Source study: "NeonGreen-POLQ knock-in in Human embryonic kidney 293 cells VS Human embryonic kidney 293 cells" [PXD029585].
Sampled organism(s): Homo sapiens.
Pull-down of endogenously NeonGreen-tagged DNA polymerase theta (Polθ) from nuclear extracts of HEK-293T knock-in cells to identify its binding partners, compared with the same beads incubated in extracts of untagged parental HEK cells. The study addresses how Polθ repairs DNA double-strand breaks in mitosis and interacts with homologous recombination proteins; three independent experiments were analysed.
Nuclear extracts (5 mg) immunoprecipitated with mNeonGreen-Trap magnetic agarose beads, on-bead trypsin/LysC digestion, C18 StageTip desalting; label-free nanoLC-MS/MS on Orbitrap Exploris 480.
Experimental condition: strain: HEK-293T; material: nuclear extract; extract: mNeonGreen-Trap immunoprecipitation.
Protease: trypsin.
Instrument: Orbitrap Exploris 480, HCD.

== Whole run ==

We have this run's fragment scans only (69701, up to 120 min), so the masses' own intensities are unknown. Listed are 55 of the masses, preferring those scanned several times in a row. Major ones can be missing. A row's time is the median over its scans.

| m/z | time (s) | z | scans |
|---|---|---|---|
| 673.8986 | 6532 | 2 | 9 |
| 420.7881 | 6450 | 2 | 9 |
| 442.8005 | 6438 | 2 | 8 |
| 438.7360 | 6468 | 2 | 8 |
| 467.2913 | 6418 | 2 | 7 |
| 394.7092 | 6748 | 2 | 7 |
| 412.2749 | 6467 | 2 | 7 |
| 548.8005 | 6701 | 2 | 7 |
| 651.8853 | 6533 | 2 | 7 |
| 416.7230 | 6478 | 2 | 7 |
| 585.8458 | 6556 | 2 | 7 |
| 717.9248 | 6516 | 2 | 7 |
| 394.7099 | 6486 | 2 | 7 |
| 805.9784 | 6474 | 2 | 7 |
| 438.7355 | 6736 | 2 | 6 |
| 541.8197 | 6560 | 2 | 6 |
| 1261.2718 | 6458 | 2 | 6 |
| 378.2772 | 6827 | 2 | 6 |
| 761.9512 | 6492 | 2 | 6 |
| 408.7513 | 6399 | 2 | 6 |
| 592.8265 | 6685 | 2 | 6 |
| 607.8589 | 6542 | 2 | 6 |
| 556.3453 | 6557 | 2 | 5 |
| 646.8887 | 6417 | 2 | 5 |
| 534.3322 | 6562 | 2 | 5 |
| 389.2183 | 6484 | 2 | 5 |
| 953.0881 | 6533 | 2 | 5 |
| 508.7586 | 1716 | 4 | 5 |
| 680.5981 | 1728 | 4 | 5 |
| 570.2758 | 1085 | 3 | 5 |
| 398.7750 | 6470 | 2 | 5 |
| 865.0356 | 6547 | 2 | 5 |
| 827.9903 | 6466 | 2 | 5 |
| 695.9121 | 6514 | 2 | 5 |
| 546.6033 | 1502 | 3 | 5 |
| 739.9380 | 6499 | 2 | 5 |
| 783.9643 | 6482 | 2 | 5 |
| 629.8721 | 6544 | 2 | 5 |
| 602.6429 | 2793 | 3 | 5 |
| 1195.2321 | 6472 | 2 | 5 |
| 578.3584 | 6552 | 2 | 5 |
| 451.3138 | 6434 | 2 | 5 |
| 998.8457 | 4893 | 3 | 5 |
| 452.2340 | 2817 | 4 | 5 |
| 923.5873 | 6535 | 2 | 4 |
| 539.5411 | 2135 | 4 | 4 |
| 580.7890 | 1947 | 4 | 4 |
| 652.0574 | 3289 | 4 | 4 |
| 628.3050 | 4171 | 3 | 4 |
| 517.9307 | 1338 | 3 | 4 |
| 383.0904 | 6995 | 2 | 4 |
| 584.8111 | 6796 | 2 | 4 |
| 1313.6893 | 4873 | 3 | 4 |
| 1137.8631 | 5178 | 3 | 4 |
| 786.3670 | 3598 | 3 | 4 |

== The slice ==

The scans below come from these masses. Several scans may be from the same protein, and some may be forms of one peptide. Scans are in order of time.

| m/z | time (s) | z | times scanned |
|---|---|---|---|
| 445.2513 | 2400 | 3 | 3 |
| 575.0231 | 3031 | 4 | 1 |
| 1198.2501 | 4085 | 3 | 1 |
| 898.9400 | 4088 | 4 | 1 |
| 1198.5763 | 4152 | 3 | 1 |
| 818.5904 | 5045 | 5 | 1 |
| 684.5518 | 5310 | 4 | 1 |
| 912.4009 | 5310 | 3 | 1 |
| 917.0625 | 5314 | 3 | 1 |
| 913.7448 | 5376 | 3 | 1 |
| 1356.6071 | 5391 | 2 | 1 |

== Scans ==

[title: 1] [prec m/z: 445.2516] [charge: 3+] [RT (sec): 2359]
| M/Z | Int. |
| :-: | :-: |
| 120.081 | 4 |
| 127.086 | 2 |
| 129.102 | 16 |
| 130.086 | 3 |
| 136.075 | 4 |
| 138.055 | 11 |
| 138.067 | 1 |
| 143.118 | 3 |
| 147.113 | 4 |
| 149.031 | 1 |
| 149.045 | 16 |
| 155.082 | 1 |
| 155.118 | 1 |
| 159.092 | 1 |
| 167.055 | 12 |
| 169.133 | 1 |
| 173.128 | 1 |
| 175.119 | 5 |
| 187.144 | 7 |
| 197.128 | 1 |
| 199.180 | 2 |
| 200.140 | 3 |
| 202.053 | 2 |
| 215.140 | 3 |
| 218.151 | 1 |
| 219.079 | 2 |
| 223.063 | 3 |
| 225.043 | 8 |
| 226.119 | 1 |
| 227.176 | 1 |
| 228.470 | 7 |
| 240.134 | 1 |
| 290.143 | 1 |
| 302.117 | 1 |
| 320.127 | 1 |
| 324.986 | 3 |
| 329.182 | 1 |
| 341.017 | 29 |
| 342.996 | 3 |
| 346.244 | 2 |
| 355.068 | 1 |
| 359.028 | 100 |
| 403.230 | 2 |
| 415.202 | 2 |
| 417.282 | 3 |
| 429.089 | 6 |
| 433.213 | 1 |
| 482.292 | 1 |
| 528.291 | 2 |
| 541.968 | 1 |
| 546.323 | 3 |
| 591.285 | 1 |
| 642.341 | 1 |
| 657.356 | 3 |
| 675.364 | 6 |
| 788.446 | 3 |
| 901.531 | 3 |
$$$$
Peak identities:
| m/z | ion |
|---|---|
| 147.11 | y1 +K |
| 218.15 | y2 +A |
| 346.24 | y3 +K |
| 417.28 | y4 +A |
| 546.32 | y5 +E |
| 675.36 | y6 +E |
| 788.45 | y7 +L |
| 901.53 | y8 +L |
| 219.08 | b2 +AM(ox) |
| 320.13 | b3 +T |
| 433.21 | b4 +I |
| 129.10 | y1-H2O |
| 130.09 | y1-NH3 |
| 200.14 | y2-H2O |
| 657.36 | y6-H2O |
| 329.18 | y6-H2O++ |
| 155.08 | b2-CH4SO |
| 302.12 | b3-H2O |
| 415.20 | b4-H2O |
| 482.29 | b5-CH4SO |
| 528.29 | b5-H2O |
Proposed sequence: AM(ox)TILLEEAKAK (strong, 90%)
Protein: Double-stranded RNA-specific adenosine deaminase (ADAR, P55265)

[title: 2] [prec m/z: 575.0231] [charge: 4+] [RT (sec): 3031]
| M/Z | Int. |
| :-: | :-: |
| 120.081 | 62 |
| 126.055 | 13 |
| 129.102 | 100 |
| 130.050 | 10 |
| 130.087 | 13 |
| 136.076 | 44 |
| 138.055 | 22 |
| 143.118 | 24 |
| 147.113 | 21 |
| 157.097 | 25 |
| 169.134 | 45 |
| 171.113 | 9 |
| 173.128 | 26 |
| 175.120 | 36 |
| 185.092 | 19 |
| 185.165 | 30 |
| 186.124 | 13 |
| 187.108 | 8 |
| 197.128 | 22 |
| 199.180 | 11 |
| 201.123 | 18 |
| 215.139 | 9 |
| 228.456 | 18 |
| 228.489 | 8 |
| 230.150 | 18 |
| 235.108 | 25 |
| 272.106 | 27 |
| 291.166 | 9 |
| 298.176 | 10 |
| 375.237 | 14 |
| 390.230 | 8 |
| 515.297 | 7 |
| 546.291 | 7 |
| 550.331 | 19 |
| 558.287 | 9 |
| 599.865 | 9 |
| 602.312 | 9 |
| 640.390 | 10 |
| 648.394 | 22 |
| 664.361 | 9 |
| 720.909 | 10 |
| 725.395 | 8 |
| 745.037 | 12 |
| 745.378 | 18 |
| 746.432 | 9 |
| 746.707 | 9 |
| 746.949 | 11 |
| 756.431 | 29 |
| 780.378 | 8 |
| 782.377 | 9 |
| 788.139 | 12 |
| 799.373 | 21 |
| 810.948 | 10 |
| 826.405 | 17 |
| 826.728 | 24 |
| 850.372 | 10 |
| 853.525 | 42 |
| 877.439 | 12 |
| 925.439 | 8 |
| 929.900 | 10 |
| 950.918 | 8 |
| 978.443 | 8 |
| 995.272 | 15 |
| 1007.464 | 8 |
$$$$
Peak identities: no ion series assigned
Proposed sequence: no confident match

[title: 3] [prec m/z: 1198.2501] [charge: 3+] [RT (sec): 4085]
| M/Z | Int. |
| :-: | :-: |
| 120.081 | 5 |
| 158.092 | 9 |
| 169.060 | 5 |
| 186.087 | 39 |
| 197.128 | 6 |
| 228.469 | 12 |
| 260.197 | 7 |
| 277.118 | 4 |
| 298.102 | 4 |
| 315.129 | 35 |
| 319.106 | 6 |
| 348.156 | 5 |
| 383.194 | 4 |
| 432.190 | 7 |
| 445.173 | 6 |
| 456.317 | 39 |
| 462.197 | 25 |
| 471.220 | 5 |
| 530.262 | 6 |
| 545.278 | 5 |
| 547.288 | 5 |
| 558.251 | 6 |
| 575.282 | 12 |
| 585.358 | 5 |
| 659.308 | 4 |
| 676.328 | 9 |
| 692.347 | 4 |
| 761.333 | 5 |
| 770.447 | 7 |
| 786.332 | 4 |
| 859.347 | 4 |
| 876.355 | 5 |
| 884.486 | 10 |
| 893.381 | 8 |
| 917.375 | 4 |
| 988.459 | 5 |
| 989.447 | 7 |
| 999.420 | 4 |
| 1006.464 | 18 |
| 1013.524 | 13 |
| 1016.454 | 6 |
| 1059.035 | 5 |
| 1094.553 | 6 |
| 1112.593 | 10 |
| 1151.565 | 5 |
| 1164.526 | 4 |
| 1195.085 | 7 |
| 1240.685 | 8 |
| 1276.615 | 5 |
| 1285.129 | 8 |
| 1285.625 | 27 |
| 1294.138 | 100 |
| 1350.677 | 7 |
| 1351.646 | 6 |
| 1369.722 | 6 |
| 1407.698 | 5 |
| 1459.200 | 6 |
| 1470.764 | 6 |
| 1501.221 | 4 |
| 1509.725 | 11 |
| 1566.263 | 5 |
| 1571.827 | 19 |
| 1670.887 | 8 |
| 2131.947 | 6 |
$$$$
Peak identities:
| m/z | ion |
|---|---|
| 260.20 | y2 +IK |
| 456.32 | y4 +PV |
| 585.36 | y5 +E |
| 884.49 | y8 +NGQ |
| 1013.52 | y9 +E |
| 1112.59 | y10 +V |
| 1240.69 | y11 +K |
| 1369.72 | y12 +E |
| 1470.76 | y13 +T |
| 1571.83 | y14 +T |
| 1670.89 | y15 +V |
| 1059.04 | y19++ |
| 1094.55 | y20++ +A |
| 1151.57 | y21++ +N |
| 1195.09 | y22++ +S |
| 1294.14 | y24++ +PT |
| 1350.68 | y25++ +I |
| 1407.70 | y26++ +N |
| 1459.20 | y27++ +C |
| 1509.73 | y28++ +T |
| 1566.26 | y29++ +L |
| 186.09 | b2 +NA |
| 315.13 | b3 +E |
| 462.20 | b4 +F |
| 575.28 | b5 +L |
| 676.33 | b6 +T |
| 893.38 | b8 +CN |
| 1006.46 | b9 +I |
| 1285.13 | y24-H2O++ |
| 1285.63 | y24-NH3++ |
| 1501.22 | y28-NH3++ |
| 169.06 | b2-NH3 |
| 298.10 | b3-NH3 |
| 445.17 | b4-NH3 |
| 558.25 | b5-NH3 |
| 659.31 | b6-NH3 |
| 761.33 | b7-H2O |
| 876.36 | b8-NH3 |
| 988.46 | b9-H2O |
| 989.45 | b9-NH3 |
| 158.09 | a2 |
| 547.29 | a5 |
| 197.13 | int. PV |
| 277.12 | int. EF |
| 319.11 | int. TCN |
| 348.16 | int. AEF |
| 432.19 | int. LTCN |
| 471.22 | int. PTSNA |
| 120.08 | imm. F |
Proposed sequence: NAEFLTCNIPTSNASNNMVTTEKVENGQEPVIK (very strong, 99%)
Protein: Double-stranded RNA-specific adenosine deaminase (ADAR, P55265)

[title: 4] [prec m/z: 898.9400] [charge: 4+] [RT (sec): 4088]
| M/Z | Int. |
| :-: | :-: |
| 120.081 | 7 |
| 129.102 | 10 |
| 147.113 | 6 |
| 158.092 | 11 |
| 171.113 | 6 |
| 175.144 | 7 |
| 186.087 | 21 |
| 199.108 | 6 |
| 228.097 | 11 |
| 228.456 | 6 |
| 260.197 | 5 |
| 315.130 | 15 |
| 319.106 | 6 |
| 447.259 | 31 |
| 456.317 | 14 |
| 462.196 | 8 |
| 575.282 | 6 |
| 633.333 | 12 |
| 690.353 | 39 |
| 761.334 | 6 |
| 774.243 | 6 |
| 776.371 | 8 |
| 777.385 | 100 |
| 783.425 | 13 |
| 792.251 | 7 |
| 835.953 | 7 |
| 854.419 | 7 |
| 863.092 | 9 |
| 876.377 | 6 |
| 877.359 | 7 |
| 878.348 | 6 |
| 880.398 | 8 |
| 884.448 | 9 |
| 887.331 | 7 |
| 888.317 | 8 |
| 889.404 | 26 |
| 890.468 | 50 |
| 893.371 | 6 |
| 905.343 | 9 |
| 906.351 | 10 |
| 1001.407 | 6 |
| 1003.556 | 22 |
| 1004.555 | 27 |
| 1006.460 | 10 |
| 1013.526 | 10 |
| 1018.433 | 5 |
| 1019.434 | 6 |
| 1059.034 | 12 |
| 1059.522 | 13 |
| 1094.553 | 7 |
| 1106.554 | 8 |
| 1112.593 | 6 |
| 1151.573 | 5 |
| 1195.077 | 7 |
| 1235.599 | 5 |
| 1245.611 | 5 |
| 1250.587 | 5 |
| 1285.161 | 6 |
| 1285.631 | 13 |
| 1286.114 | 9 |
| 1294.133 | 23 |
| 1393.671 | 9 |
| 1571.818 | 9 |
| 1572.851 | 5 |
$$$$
Same neutral mass as scan 3, in a different charge state and at about the same time. The peaks in common include scan 3's y9, y10, y14, y19++, y20++, y21++, y22++ and y24++.
Peak identities:
| m/z | ion |
|---|---|
| 147.11 | y1 +K |
| 260.20 | y2 +I |
| 456.32 | y4 +PV |
| 1013.53 | y9 |
| 1112.59 | y10 +V |
| 1571.82 | y14 |
| 835.95 | y15++ +V |
| 1059.03 | y19++ |
| 1094.55 | y20++ +A |
| 1151.57 | y21++ +N |
| 1195.08 | y22++ +S |
| 1245.61 | y23++ +T |
| 1294.13 | y24++ +P |
| 863.09 | y24+++ |
| 186.09 | b2 +NA |
| 315.13 | b3 +E |
| 462.20 | b4 +F |
| 575.28 | b5 +L |
| 893.37 | b8 +TCN |
| 1006.46 | b9 +I |
| 129.10 | y1-H2O |
| 1285.63 | y24-NH3++ |
| 761.33 | b7-H2O |
| 158.09 | a2 |
| 319.11 | int. TCN |
| 120.08 | imm. F |
Proposed sequence: NAEFLTCNIPTSNASNNMVTTEKVENGQEPVIK (very strong, 99%)
Protein: Double-stranded RNA-specific adenosine deaminase (ADAR, P55265)

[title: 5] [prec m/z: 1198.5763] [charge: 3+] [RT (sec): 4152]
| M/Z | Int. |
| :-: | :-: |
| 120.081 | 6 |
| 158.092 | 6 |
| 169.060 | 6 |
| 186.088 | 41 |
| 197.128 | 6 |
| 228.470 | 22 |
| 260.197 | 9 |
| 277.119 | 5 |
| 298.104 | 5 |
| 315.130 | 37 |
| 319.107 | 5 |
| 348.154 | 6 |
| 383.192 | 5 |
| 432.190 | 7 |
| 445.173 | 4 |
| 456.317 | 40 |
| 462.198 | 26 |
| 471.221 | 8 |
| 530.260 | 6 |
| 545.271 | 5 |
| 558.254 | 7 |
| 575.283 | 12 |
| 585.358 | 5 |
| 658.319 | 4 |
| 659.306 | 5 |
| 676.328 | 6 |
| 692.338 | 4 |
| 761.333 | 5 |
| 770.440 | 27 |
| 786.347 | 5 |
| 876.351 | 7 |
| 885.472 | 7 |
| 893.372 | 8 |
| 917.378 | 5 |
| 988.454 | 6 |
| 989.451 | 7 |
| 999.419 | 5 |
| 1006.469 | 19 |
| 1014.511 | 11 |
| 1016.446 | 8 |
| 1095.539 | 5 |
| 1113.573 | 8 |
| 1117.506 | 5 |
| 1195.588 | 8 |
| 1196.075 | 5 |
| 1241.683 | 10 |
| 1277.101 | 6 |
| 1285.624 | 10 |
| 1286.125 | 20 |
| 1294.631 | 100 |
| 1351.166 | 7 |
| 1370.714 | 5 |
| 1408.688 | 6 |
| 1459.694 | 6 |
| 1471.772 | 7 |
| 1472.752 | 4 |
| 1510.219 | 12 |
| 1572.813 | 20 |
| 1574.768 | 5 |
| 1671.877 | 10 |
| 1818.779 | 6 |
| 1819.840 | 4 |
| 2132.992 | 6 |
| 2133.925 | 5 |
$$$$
Compared with scan 4, this peptide measures about 0.98 Da heavier. Recurring here: that scan's b2, b3, b4, b5, b8, b9, y2 and y4. Shifted by that mass, divided by the ion's charge: that scan's y9 to 1014.51, y10 to 1113.57, y14 to 1572.81, y22++ to 1195.59, y24++ to 1294.63.
Peak identities:
| m/z | ion |
|---|---|
| 260.20 | y2 +IK |
| 456.32 | y4 +PV |
| 585.36 | y5 +E |
| 770.44 | y7 +GQ |
| 885.47 | y8 +N(deam) |
| 1014.51 | y9 +E |
| 1113.57 | y10 +V |
| 1241.68 | y11 +K |
| 1370.71 | y12 +E |
| 1471.77 | y13 +T |
| 1572.81 | y14 +T |
| 1671.88 | y15 +V |
| 1195.59 | y22++ |
| 1294.63 | y24++ +PT |
| 1351.17 | y25++ +I |
| 1459.69 | y27++ +CN |
| 1510.22 | y28++ +T |
| 186.09 | b2 +NA |
| 315.13 | b3 +E |
| 462.20 | b4 +F |
| 575.28 | b5 +L |
| 676.33 | b6 +T |
| 893.37 | b8 +CN |
| 1006.47 | b9 +I |
| 1285.62 | y24-H2O++ |
| 1286.13 | y24-NH3++ |
| 169.06 | b2-NH3 |
| 298.10 | b3-NH3 |
| 445.17 | b4-NH3 |
| 558.25 | b5-NH3 |
| 658.32 | b6-H2O |
| 659.31 | b6-NH3 |
| 761.33 | b7-H2O |
| 876.35 | b8-NH3 |
| 988.45 | b9-H2O |
| 989.45 | b9-NH3 |
| 158.09 | a2 |
| 197.13 | int. PV |
| 277.12 | int. EF |
| 319.11 | int. TCN |
| 348.15 | int. AEF |
| 432.19 | int. LTCN |
| 471.22 | int. PTSNA |
| 120.08 | imm. F |
Proposed sequence: NAEFLTCNIPTSNASNNMVTTEKVEN(deam)GQEPVIK (very strong, 99%)
Protein: Double-stranded RNA-specific adenosine deaminase (ADAR, P55265)

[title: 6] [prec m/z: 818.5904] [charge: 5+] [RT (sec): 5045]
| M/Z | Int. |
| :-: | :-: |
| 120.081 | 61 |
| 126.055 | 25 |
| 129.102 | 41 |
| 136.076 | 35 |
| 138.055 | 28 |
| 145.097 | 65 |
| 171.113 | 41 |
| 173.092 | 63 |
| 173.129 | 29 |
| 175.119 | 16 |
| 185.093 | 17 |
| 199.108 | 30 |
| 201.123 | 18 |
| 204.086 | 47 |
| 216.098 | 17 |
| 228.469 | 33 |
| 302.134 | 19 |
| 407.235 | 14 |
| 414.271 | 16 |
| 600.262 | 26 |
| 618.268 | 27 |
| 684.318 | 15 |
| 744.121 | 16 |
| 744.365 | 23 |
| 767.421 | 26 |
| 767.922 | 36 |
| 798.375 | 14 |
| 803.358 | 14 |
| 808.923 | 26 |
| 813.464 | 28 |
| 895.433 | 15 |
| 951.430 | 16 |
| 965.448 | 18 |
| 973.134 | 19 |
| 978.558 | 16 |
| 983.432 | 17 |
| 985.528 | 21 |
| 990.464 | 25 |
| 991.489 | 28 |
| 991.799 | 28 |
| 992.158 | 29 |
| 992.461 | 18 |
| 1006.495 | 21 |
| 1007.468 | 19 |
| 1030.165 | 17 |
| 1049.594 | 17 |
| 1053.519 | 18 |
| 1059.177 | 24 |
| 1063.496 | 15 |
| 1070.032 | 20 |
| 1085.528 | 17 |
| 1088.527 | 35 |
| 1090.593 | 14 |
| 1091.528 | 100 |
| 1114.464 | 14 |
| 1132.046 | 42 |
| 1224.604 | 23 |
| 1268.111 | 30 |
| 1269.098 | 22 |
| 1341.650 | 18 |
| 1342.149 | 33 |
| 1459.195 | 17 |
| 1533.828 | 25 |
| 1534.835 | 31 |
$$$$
Peak identities: no ion series assigned
Proposed sequence: none found

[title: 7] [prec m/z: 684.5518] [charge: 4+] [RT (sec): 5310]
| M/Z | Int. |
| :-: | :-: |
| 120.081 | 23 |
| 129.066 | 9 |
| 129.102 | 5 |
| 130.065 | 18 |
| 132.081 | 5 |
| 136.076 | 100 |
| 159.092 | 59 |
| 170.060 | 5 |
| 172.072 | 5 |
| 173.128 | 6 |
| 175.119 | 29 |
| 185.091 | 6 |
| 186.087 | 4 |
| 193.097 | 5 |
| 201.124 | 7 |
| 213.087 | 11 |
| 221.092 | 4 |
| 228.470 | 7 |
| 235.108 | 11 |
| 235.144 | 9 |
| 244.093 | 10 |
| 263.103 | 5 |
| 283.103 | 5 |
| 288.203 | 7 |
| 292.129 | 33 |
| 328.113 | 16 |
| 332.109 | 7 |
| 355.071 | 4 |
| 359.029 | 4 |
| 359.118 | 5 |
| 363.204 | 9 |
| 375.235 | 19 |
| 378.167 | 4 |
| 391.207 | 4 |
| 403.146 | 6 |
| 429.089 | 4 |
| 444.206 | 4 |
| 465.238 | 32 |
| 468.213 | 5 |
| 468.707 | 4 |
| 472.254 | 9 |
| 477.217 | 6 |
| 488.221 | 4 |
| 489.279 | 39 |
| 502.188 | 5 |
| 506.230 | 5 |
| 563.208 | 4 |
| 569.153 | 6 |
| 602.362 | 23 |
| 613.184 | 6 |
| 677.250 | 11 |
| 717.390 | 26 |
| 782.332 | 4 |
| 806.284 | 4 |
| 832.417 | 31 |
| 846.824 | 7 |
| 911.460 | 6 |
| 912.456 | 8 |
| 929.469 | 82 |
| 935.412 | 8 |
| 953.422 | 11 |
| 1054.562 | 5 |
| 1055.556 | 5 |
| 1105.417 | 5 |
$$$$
Peak identities:
| m/z | ion |
|---|---|
| 175.12 | y1 +R |
| 288.20 | y2 +I |
| 375.24 | y3 +S |
| 489.28 | y4 +N |
| 602.36 | y5 +L |
| 717.39 | y6 +D |
| 832.42 | y7 +D |
| 929.47 | y8 +P |
| 465.24 | y8++ |
| 129.07 | b2 +AG |
| 292.13 | b3 +Y |
| 677.25 | b6 +VD(al)F |
| 1105.42 | b10 |
| 472.25 | y4-NH3 |
| 911.46 | y8-H2O |
| 172.07 | int. NG |
| 173.13 | int. SI-CO |
| 185.09 | int. PD-CO |
| 186.09 | int. GQ |
| 193.10 | int. GY-CO |
| 201.12 | int. SI |
| 213.09 | int. PD |
| 221.09 | int. GY |
| 244.09 | int. EN |
| 328.11 | int. PDD |
| 332.11 | int. TDD |
| 403.15 | int. ATDD |
| 120.08 | imm. F |
| 136.08 | imm. Y |
| 159.09 | imm. W |
Proposed sequence: AGYVDFENGQWATDDIPDDLNSIR and an aluminium ion in place of three protons (+23.958 Da), position not fixed by the fragments (strong, 90%)
Protein: Double-stranded RNA-specific adenosine deaminase (ADAR, P55265)

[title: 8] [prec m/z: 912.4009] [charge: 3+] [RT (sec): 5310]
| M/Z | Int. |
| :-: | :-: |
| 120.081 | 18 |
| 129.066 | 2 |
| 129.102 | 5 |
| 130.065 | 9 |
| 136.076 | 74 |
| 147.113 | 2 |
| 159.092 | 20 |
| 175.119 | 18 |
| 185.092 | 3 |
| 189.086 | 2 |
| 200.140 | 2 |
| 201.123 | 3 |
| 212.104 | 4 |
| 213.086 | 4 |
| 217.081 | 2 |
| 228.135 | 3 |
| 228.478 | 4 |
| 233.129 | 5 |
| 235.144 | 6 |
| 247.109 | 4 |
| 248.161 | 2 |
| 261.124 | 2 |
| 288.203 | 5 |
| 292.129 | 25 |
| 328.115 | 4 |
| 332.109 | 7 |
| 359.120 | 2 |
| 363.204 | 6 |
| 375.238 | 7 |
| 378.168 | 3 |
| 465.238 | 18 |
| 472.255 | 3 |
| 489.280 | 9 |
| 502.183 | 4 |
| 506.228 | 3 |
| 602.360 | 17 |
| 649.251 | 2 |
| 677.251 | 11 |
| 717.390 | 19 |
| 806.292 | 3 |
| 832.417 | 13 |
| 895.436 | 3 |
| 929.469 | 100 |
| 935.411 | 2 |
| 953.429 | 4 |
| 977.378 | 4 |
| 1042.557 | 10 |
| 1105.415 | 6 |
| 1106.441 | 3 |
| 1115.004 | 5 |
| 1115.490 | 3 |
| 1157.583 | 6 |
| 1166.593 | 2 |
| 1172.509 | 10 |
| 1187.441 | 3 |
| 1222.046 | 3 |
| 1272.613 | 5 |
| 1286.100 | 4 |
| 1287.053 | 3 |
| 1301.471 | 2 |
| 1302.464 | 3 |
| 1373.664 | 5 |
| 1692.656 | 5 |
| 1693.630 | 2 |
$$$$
Same neutral mass as scan 7, in a different charge state and at about the same time. A modification may sit on another residue here, which would move the fragments between the two sites. Shared peaks include scan 7's y2, y3, y4, y5, y6, y7, y8 and y8++.
Peak identities:
| m/z | ion |
|---|---|
| 175.12 | y1 +R |
| 288.20 | y2 +I |
| 375.24 | y3 +S |
| 489.28 | y4 +N |
| 602.36 | y5 +L |
| 717.39 | y6 +D |
| 832.42 | y7 +D |
| 929.47 | y8 +P |
| 465.24 | y8++ |
| 1042.56 | y9 +I |
| 1157.58 | y10 +D |
| 1272.61 | y11 +D |
| 1373.66 | y12 +T |
| 1115.49 | y19++ |
| 129.07 | b2 +AG |
| 292.13 | b3 +Y |
| 506.23 | b5 +VD |
| 806.29 | b7 +FE(al) |
| 977.38 | b9 +NG |
| 1105.42 | b10 +Q |
| 1693.63 | b15 |
| 472.26 | y4-NH3 |
| 185.09 | int. PD-CO |
| 189.09 | int. TD-CO |
| 200.14 | int. LN-CO |
| 201.12 | int. SI |
| 213.09 | int. PD |
| 217.08 | int. TD |
| 228.14 | int. LN |
| 328.12 | int. PDD |
| 332.11 | int. TDD |
| 378.17 | int. YVD |
| 120.08 | imm. F |
| 136.08 | imm. Y |
| 159.09 | imm. W |
Proposed sequence: AGYVDFENGQWATDDIPDDLNSIR plus an aluminium ion in place of three protons (+23.958 Da), site not determined (strong, 90%)
Protein: Double-stranded RNA-specific adenosine deaminase (ADAR, P55265)

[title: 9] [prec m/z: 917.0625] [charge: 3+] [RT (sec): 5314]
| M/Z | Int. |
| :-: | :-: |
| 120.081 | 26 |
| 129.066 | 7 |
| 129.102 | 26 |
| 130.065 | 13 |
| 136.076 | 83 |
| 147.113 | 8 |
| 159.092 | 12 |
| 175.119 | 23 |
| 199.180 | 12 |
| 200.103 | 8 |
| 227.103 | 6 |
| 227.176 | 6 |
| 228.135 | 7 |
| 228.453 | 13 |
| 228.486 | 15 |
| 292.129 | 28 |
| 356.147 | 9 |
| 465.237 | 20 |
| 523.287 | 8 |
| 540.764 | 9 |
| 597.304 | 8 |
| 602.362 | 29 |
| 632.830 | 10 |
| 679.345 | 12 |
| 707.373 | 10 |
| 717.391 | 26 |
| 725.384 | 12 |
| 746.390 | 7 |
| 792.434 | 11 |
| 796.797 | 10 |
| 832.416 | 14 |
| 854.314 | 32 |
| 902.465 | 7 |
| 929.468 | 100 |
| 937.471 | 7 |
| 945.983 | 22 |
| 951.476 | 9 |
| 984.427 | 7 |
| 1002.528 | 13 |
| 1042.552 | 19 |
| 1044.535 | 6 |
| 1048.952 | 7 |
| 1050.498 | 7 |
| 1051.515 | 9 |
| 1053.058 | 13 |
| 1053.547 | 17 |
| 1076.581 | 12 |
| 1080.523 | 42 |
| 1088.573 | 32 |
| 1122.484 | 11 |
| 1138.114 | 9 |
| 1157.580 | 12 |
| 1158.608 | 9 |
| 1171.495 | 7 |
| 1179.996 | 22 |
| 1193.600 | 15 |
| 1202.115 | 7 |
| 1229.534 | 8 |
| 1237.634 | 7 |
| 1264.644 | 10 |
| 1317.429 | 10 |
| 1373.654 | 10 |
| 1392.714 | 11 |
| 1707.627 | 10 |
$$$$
Against scan 8, this peptide measures about 13.98 Da heavier. Recurring here: that scan's y5, y6, y7, y8, y8++, y9, y10 and y12. Shifted by that mass, divided by the ion's charge: scan 8's b15 to 1707.63, y19++ to 1122.48.
Peak identities:
| m/z | ion |
|---|---|
| 175.12 | y1 +R |
| 602.36 | y5 |
| 717.39 | y6 +D |
| 832.42 | y7 +D |
| 929.47 | y8 +P |
| 465.24 | y8++ |
| 1042.55 | y9 +I |
| 1157.58 | y10 +D |
| 1373.65 | y12 +TD |
| 1048.95 | y18++ |
| 1122.48 | y19++ +F |
| 1180.00 | y20++ +D |
| 1229.53 | y21++ +V |
| 129.07 | b2 +AG |
| 292.13 | b3 +Y |
| 1707.63 | b15 |
| 228.14 | int. LN |
| 120.08 | imm. F |
| 136.08 | imm. Y |
| 159.09 | imm. W |
Proposed sequence: AGYVDFENGQWATDDIPDDLNSIR with a calcium ion in place of two protons (+37.947 Da) (unlocalised) (strong, 90%)
Protein: Double-stranded RNA-specific adenosine deaminase (ADAR, P55265)

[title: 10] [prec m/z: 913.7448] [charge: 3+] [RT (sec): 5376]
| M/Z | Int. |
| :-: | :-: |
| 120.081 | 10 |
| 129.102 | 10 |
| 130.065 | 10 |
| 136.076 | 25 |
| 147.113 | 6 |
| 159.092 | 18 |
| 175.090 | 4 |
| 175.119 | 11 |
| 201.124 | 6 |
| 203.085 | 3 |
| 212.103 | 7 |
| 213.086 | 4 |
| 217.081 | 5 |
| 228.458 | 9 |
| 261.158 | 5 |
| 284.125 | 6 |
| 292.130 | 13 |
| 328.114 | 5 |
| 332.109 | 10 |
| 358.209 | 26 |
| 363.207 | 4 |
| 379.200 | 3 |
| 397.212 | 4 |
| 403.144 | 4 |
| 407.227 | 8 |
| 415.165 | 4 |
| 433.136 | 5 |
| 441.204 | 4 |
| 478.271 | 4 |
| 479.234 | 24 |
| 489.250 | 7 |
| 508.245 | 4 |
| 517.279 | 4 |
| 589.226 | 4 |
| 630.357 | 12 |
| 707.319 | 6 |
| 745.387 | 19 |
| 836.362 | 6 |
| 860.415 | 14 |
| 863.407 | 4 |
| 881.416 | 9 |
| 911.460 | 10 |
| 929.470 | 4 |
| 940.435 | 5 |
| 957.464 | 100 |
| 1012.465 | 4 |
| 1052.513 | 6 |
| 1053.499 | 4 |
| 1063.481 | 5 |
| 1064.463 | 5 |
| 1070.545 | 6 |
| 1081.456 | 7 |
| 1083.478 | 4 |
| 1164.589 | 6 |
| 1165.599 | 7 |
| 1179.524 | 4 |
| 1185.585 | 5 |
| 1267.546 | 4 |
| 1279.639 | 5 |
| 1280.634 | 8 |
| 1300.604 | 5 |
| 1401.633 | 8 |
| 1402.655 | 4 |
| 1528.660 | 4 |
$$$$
Peak identities:
| m/z | ion |
|---|---|
| 175.12 | y1 +R |
| 517.28 | y4 +NS(fo)I |
| 630.36 | y5 +L |
| 745.39 | y6 +D |
| 860.42 | y7 +D |
| 957.46 | y8 +P |
| 479.23 | y8++ |
| 1070.55 | y9 +I |
| 1185.59 | y10 +D |
| 1300.60 | y11 +D |
| 1401.63 | y12 +T |
| 292.13 | b3 +AGY |
| 1081.46 | b10 |
| 1267.55 | b11 +W |
| 940.44 | y8-NH3 |
| 213.09 | int. PD |
| 217.08 | int. TD |
| 328.11 | int. PDD |
| 332.11 | int. TDD |
| 403.14 | int. ATDD |
| 120.08 | imm. F |
| 136.08 | imm. Y |
| 159.09 | imm. W |
Proposed sequence: AGYVDFENGQWATDDIPDDLNS(fo)IR (strong, 85%)
Protein: Double-stranded RNA-specific adenosine deaminase (ADAR, P55265)

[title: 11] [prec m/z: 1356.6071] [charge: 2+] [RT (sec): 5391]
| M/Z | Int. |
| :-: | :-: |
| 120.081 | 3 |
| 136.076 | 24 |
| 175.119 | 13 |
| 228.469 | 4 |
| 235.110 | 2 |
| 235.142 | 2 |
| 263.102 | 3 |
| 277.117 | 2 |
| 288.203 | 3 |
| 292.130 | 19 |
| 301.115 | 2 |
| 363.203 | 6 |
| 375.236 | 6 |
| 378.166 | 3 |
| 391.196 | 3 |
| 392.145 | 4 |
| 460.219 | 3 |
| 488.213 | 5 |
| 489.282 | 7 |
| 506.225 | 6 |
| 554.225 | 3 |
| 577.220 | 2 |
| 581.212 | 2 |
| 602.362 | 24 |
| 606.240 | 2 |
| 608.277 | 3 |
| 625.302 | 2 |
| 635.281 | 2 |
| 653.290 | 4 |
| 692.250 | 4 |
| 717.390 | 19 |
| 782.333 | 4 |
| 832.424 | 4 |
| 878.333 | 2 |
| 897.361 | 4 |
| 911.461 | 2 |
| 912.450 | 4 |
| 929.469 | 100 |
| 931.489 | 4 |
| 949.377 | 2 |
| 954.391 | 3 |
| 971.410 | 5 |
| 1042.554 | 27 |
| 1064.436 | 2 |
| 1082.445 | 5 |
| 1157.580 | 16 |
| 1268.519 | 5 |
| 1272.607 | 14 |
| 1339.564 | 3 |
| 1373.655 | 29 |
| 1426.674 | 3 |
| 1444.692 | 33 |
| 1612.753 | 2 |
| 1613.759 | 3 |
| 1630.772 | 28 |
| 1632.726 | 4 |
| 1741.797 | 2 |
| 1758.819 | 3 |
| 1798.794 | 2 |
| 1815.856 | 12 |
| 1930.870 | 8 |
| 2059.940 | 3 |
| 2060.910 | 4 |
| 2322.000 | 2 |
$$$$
Relative to scan 7, this peptide measures about 22.98 Da lighter. The peaks in common include scan 7's y1, y2, y3, y4, y5, y6, y7 and y8. Shifted by that mass: scan 7's b10 to 1082.45.
Peak identities:
| m/z | ion |
|---|---|
| 175.12 | y1 +R |
| 288.20 | y2 +I |
| 375.24 | y3 +S |
| 489.28 | y4 +N |
| 602.36 | y5 +L |
| 717.39 | y6 +D |
| 832.42 | y7 +D |
| 929.47 | y8 +P |
| 1042.55 | y9 +I |
| 1157.58 | y10 +D |
| 1272.61 | y11 +D |
| 1373.66 | y12 +T |
| 1444.69 | y13 +A |
| 1630.77 | y14 +W |
| 1758.82 | y15 +Q |
| 1815.86 | y16 +G |
| 1930.87 | y17 +N(deam) |
| 2059.94 | y18 +E |
| 2322.00 | y20 +DF |
| 292.13 | b3 +AGY |
| 391.20 | b4 +V |
| 506.23 | b5 +D |
| 653.29 | b6 +F |
| 782.33 | b7 +E |
| 897.36 | b8 +N(deam) |
| 954.39 | b9 +G |
| 1082.45 | b10 +Q |
| 1268.52 | b11 +W |
| 1339.56 | b12 +A |
| 911.46 | y8-H2O |
| 912.45 | y8-NH3 |
| 1426.67 | y13-H2O |
| 1612.75 | y14-H2O |
| 1613.76 | y14-NH3 |
| 1741.80 | y15-NH3 |
| 488.21 | b5-H2O |
| 635.28 | b6-H2O |
| 1064.44 | b10-H2O |
| 363.20 | a4 |
| 625.30 | a6 |
| 263.10 | int. DF |
| 277.12 | int. FE |
| 301.12 | int. N(deam)GQ |
| 378.17 | int. YVD |
| 392.15 | int. DFE |
| 120.08 | imm. F |
| 136.08 | imm. Y |
Proposed sequence: AGYVDFEN(deam)GQWATDDIPDDLNSIR (very strong, 99%)
Protein: Double-stranded RNA-specific adenosine deaminase (ADAR, P55265)

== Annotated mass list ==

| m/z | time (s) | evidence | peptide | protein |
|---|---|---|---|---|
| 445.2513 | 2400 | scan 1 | AM(ox)TILLEEAKAK | ADAR |
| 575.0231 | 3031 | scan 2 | unlabelled | - |
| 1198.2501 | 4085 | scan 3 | NAEFLTCNIPTSNASNNMVTTEKVENGQEPVIK | ADAR |
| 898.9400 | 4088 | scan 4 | NAEFLTCNIPTSNASNNMVTTEKVENGQEPVIK | ADAR |
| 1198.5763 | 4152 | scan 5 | NAEFLTCNIPTSNASNNMVTTEKVEN(deam)GQEPVIK | ADAR |
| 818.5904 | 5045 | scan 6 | unlabelled | - |
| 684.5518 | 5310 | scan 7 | AGYVDFENGQWATDDIPDDLNSIR + an aluminium ion in place of three protons (+23.958 Da) (site open) | ADAR |
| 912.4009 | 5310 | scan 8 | AGYVDFENGQWATDDIPDDLNSIR, carrying an aluminium ion in place of three protons (+23.958 Da) at an undetermined site | ADAR |
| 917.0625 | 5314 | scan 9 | AGYVDFENGQWATDDIPDDLNSIR plus a calcium ion in place of two protons (+37.947 Da), site not determined | ADAR |
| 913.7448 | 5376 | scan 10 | AGYVDFENGQWATDDIPDDLNS(fo)IR | ADAR |
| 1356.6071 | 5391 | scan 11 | AGYVDFEN(deam)GQWATDDIPDDLNSIR | ADAR |

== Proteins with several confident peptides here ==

- Scans 1, 3, 4, 5, 7, 8, 9, 10 and 11: 3 peptides of Double-stranded RNA-specific adenosine deaminase (ADAR, P55265). These scans cover residues 386-418, 444-467 and 565-576 of its 1226 residues.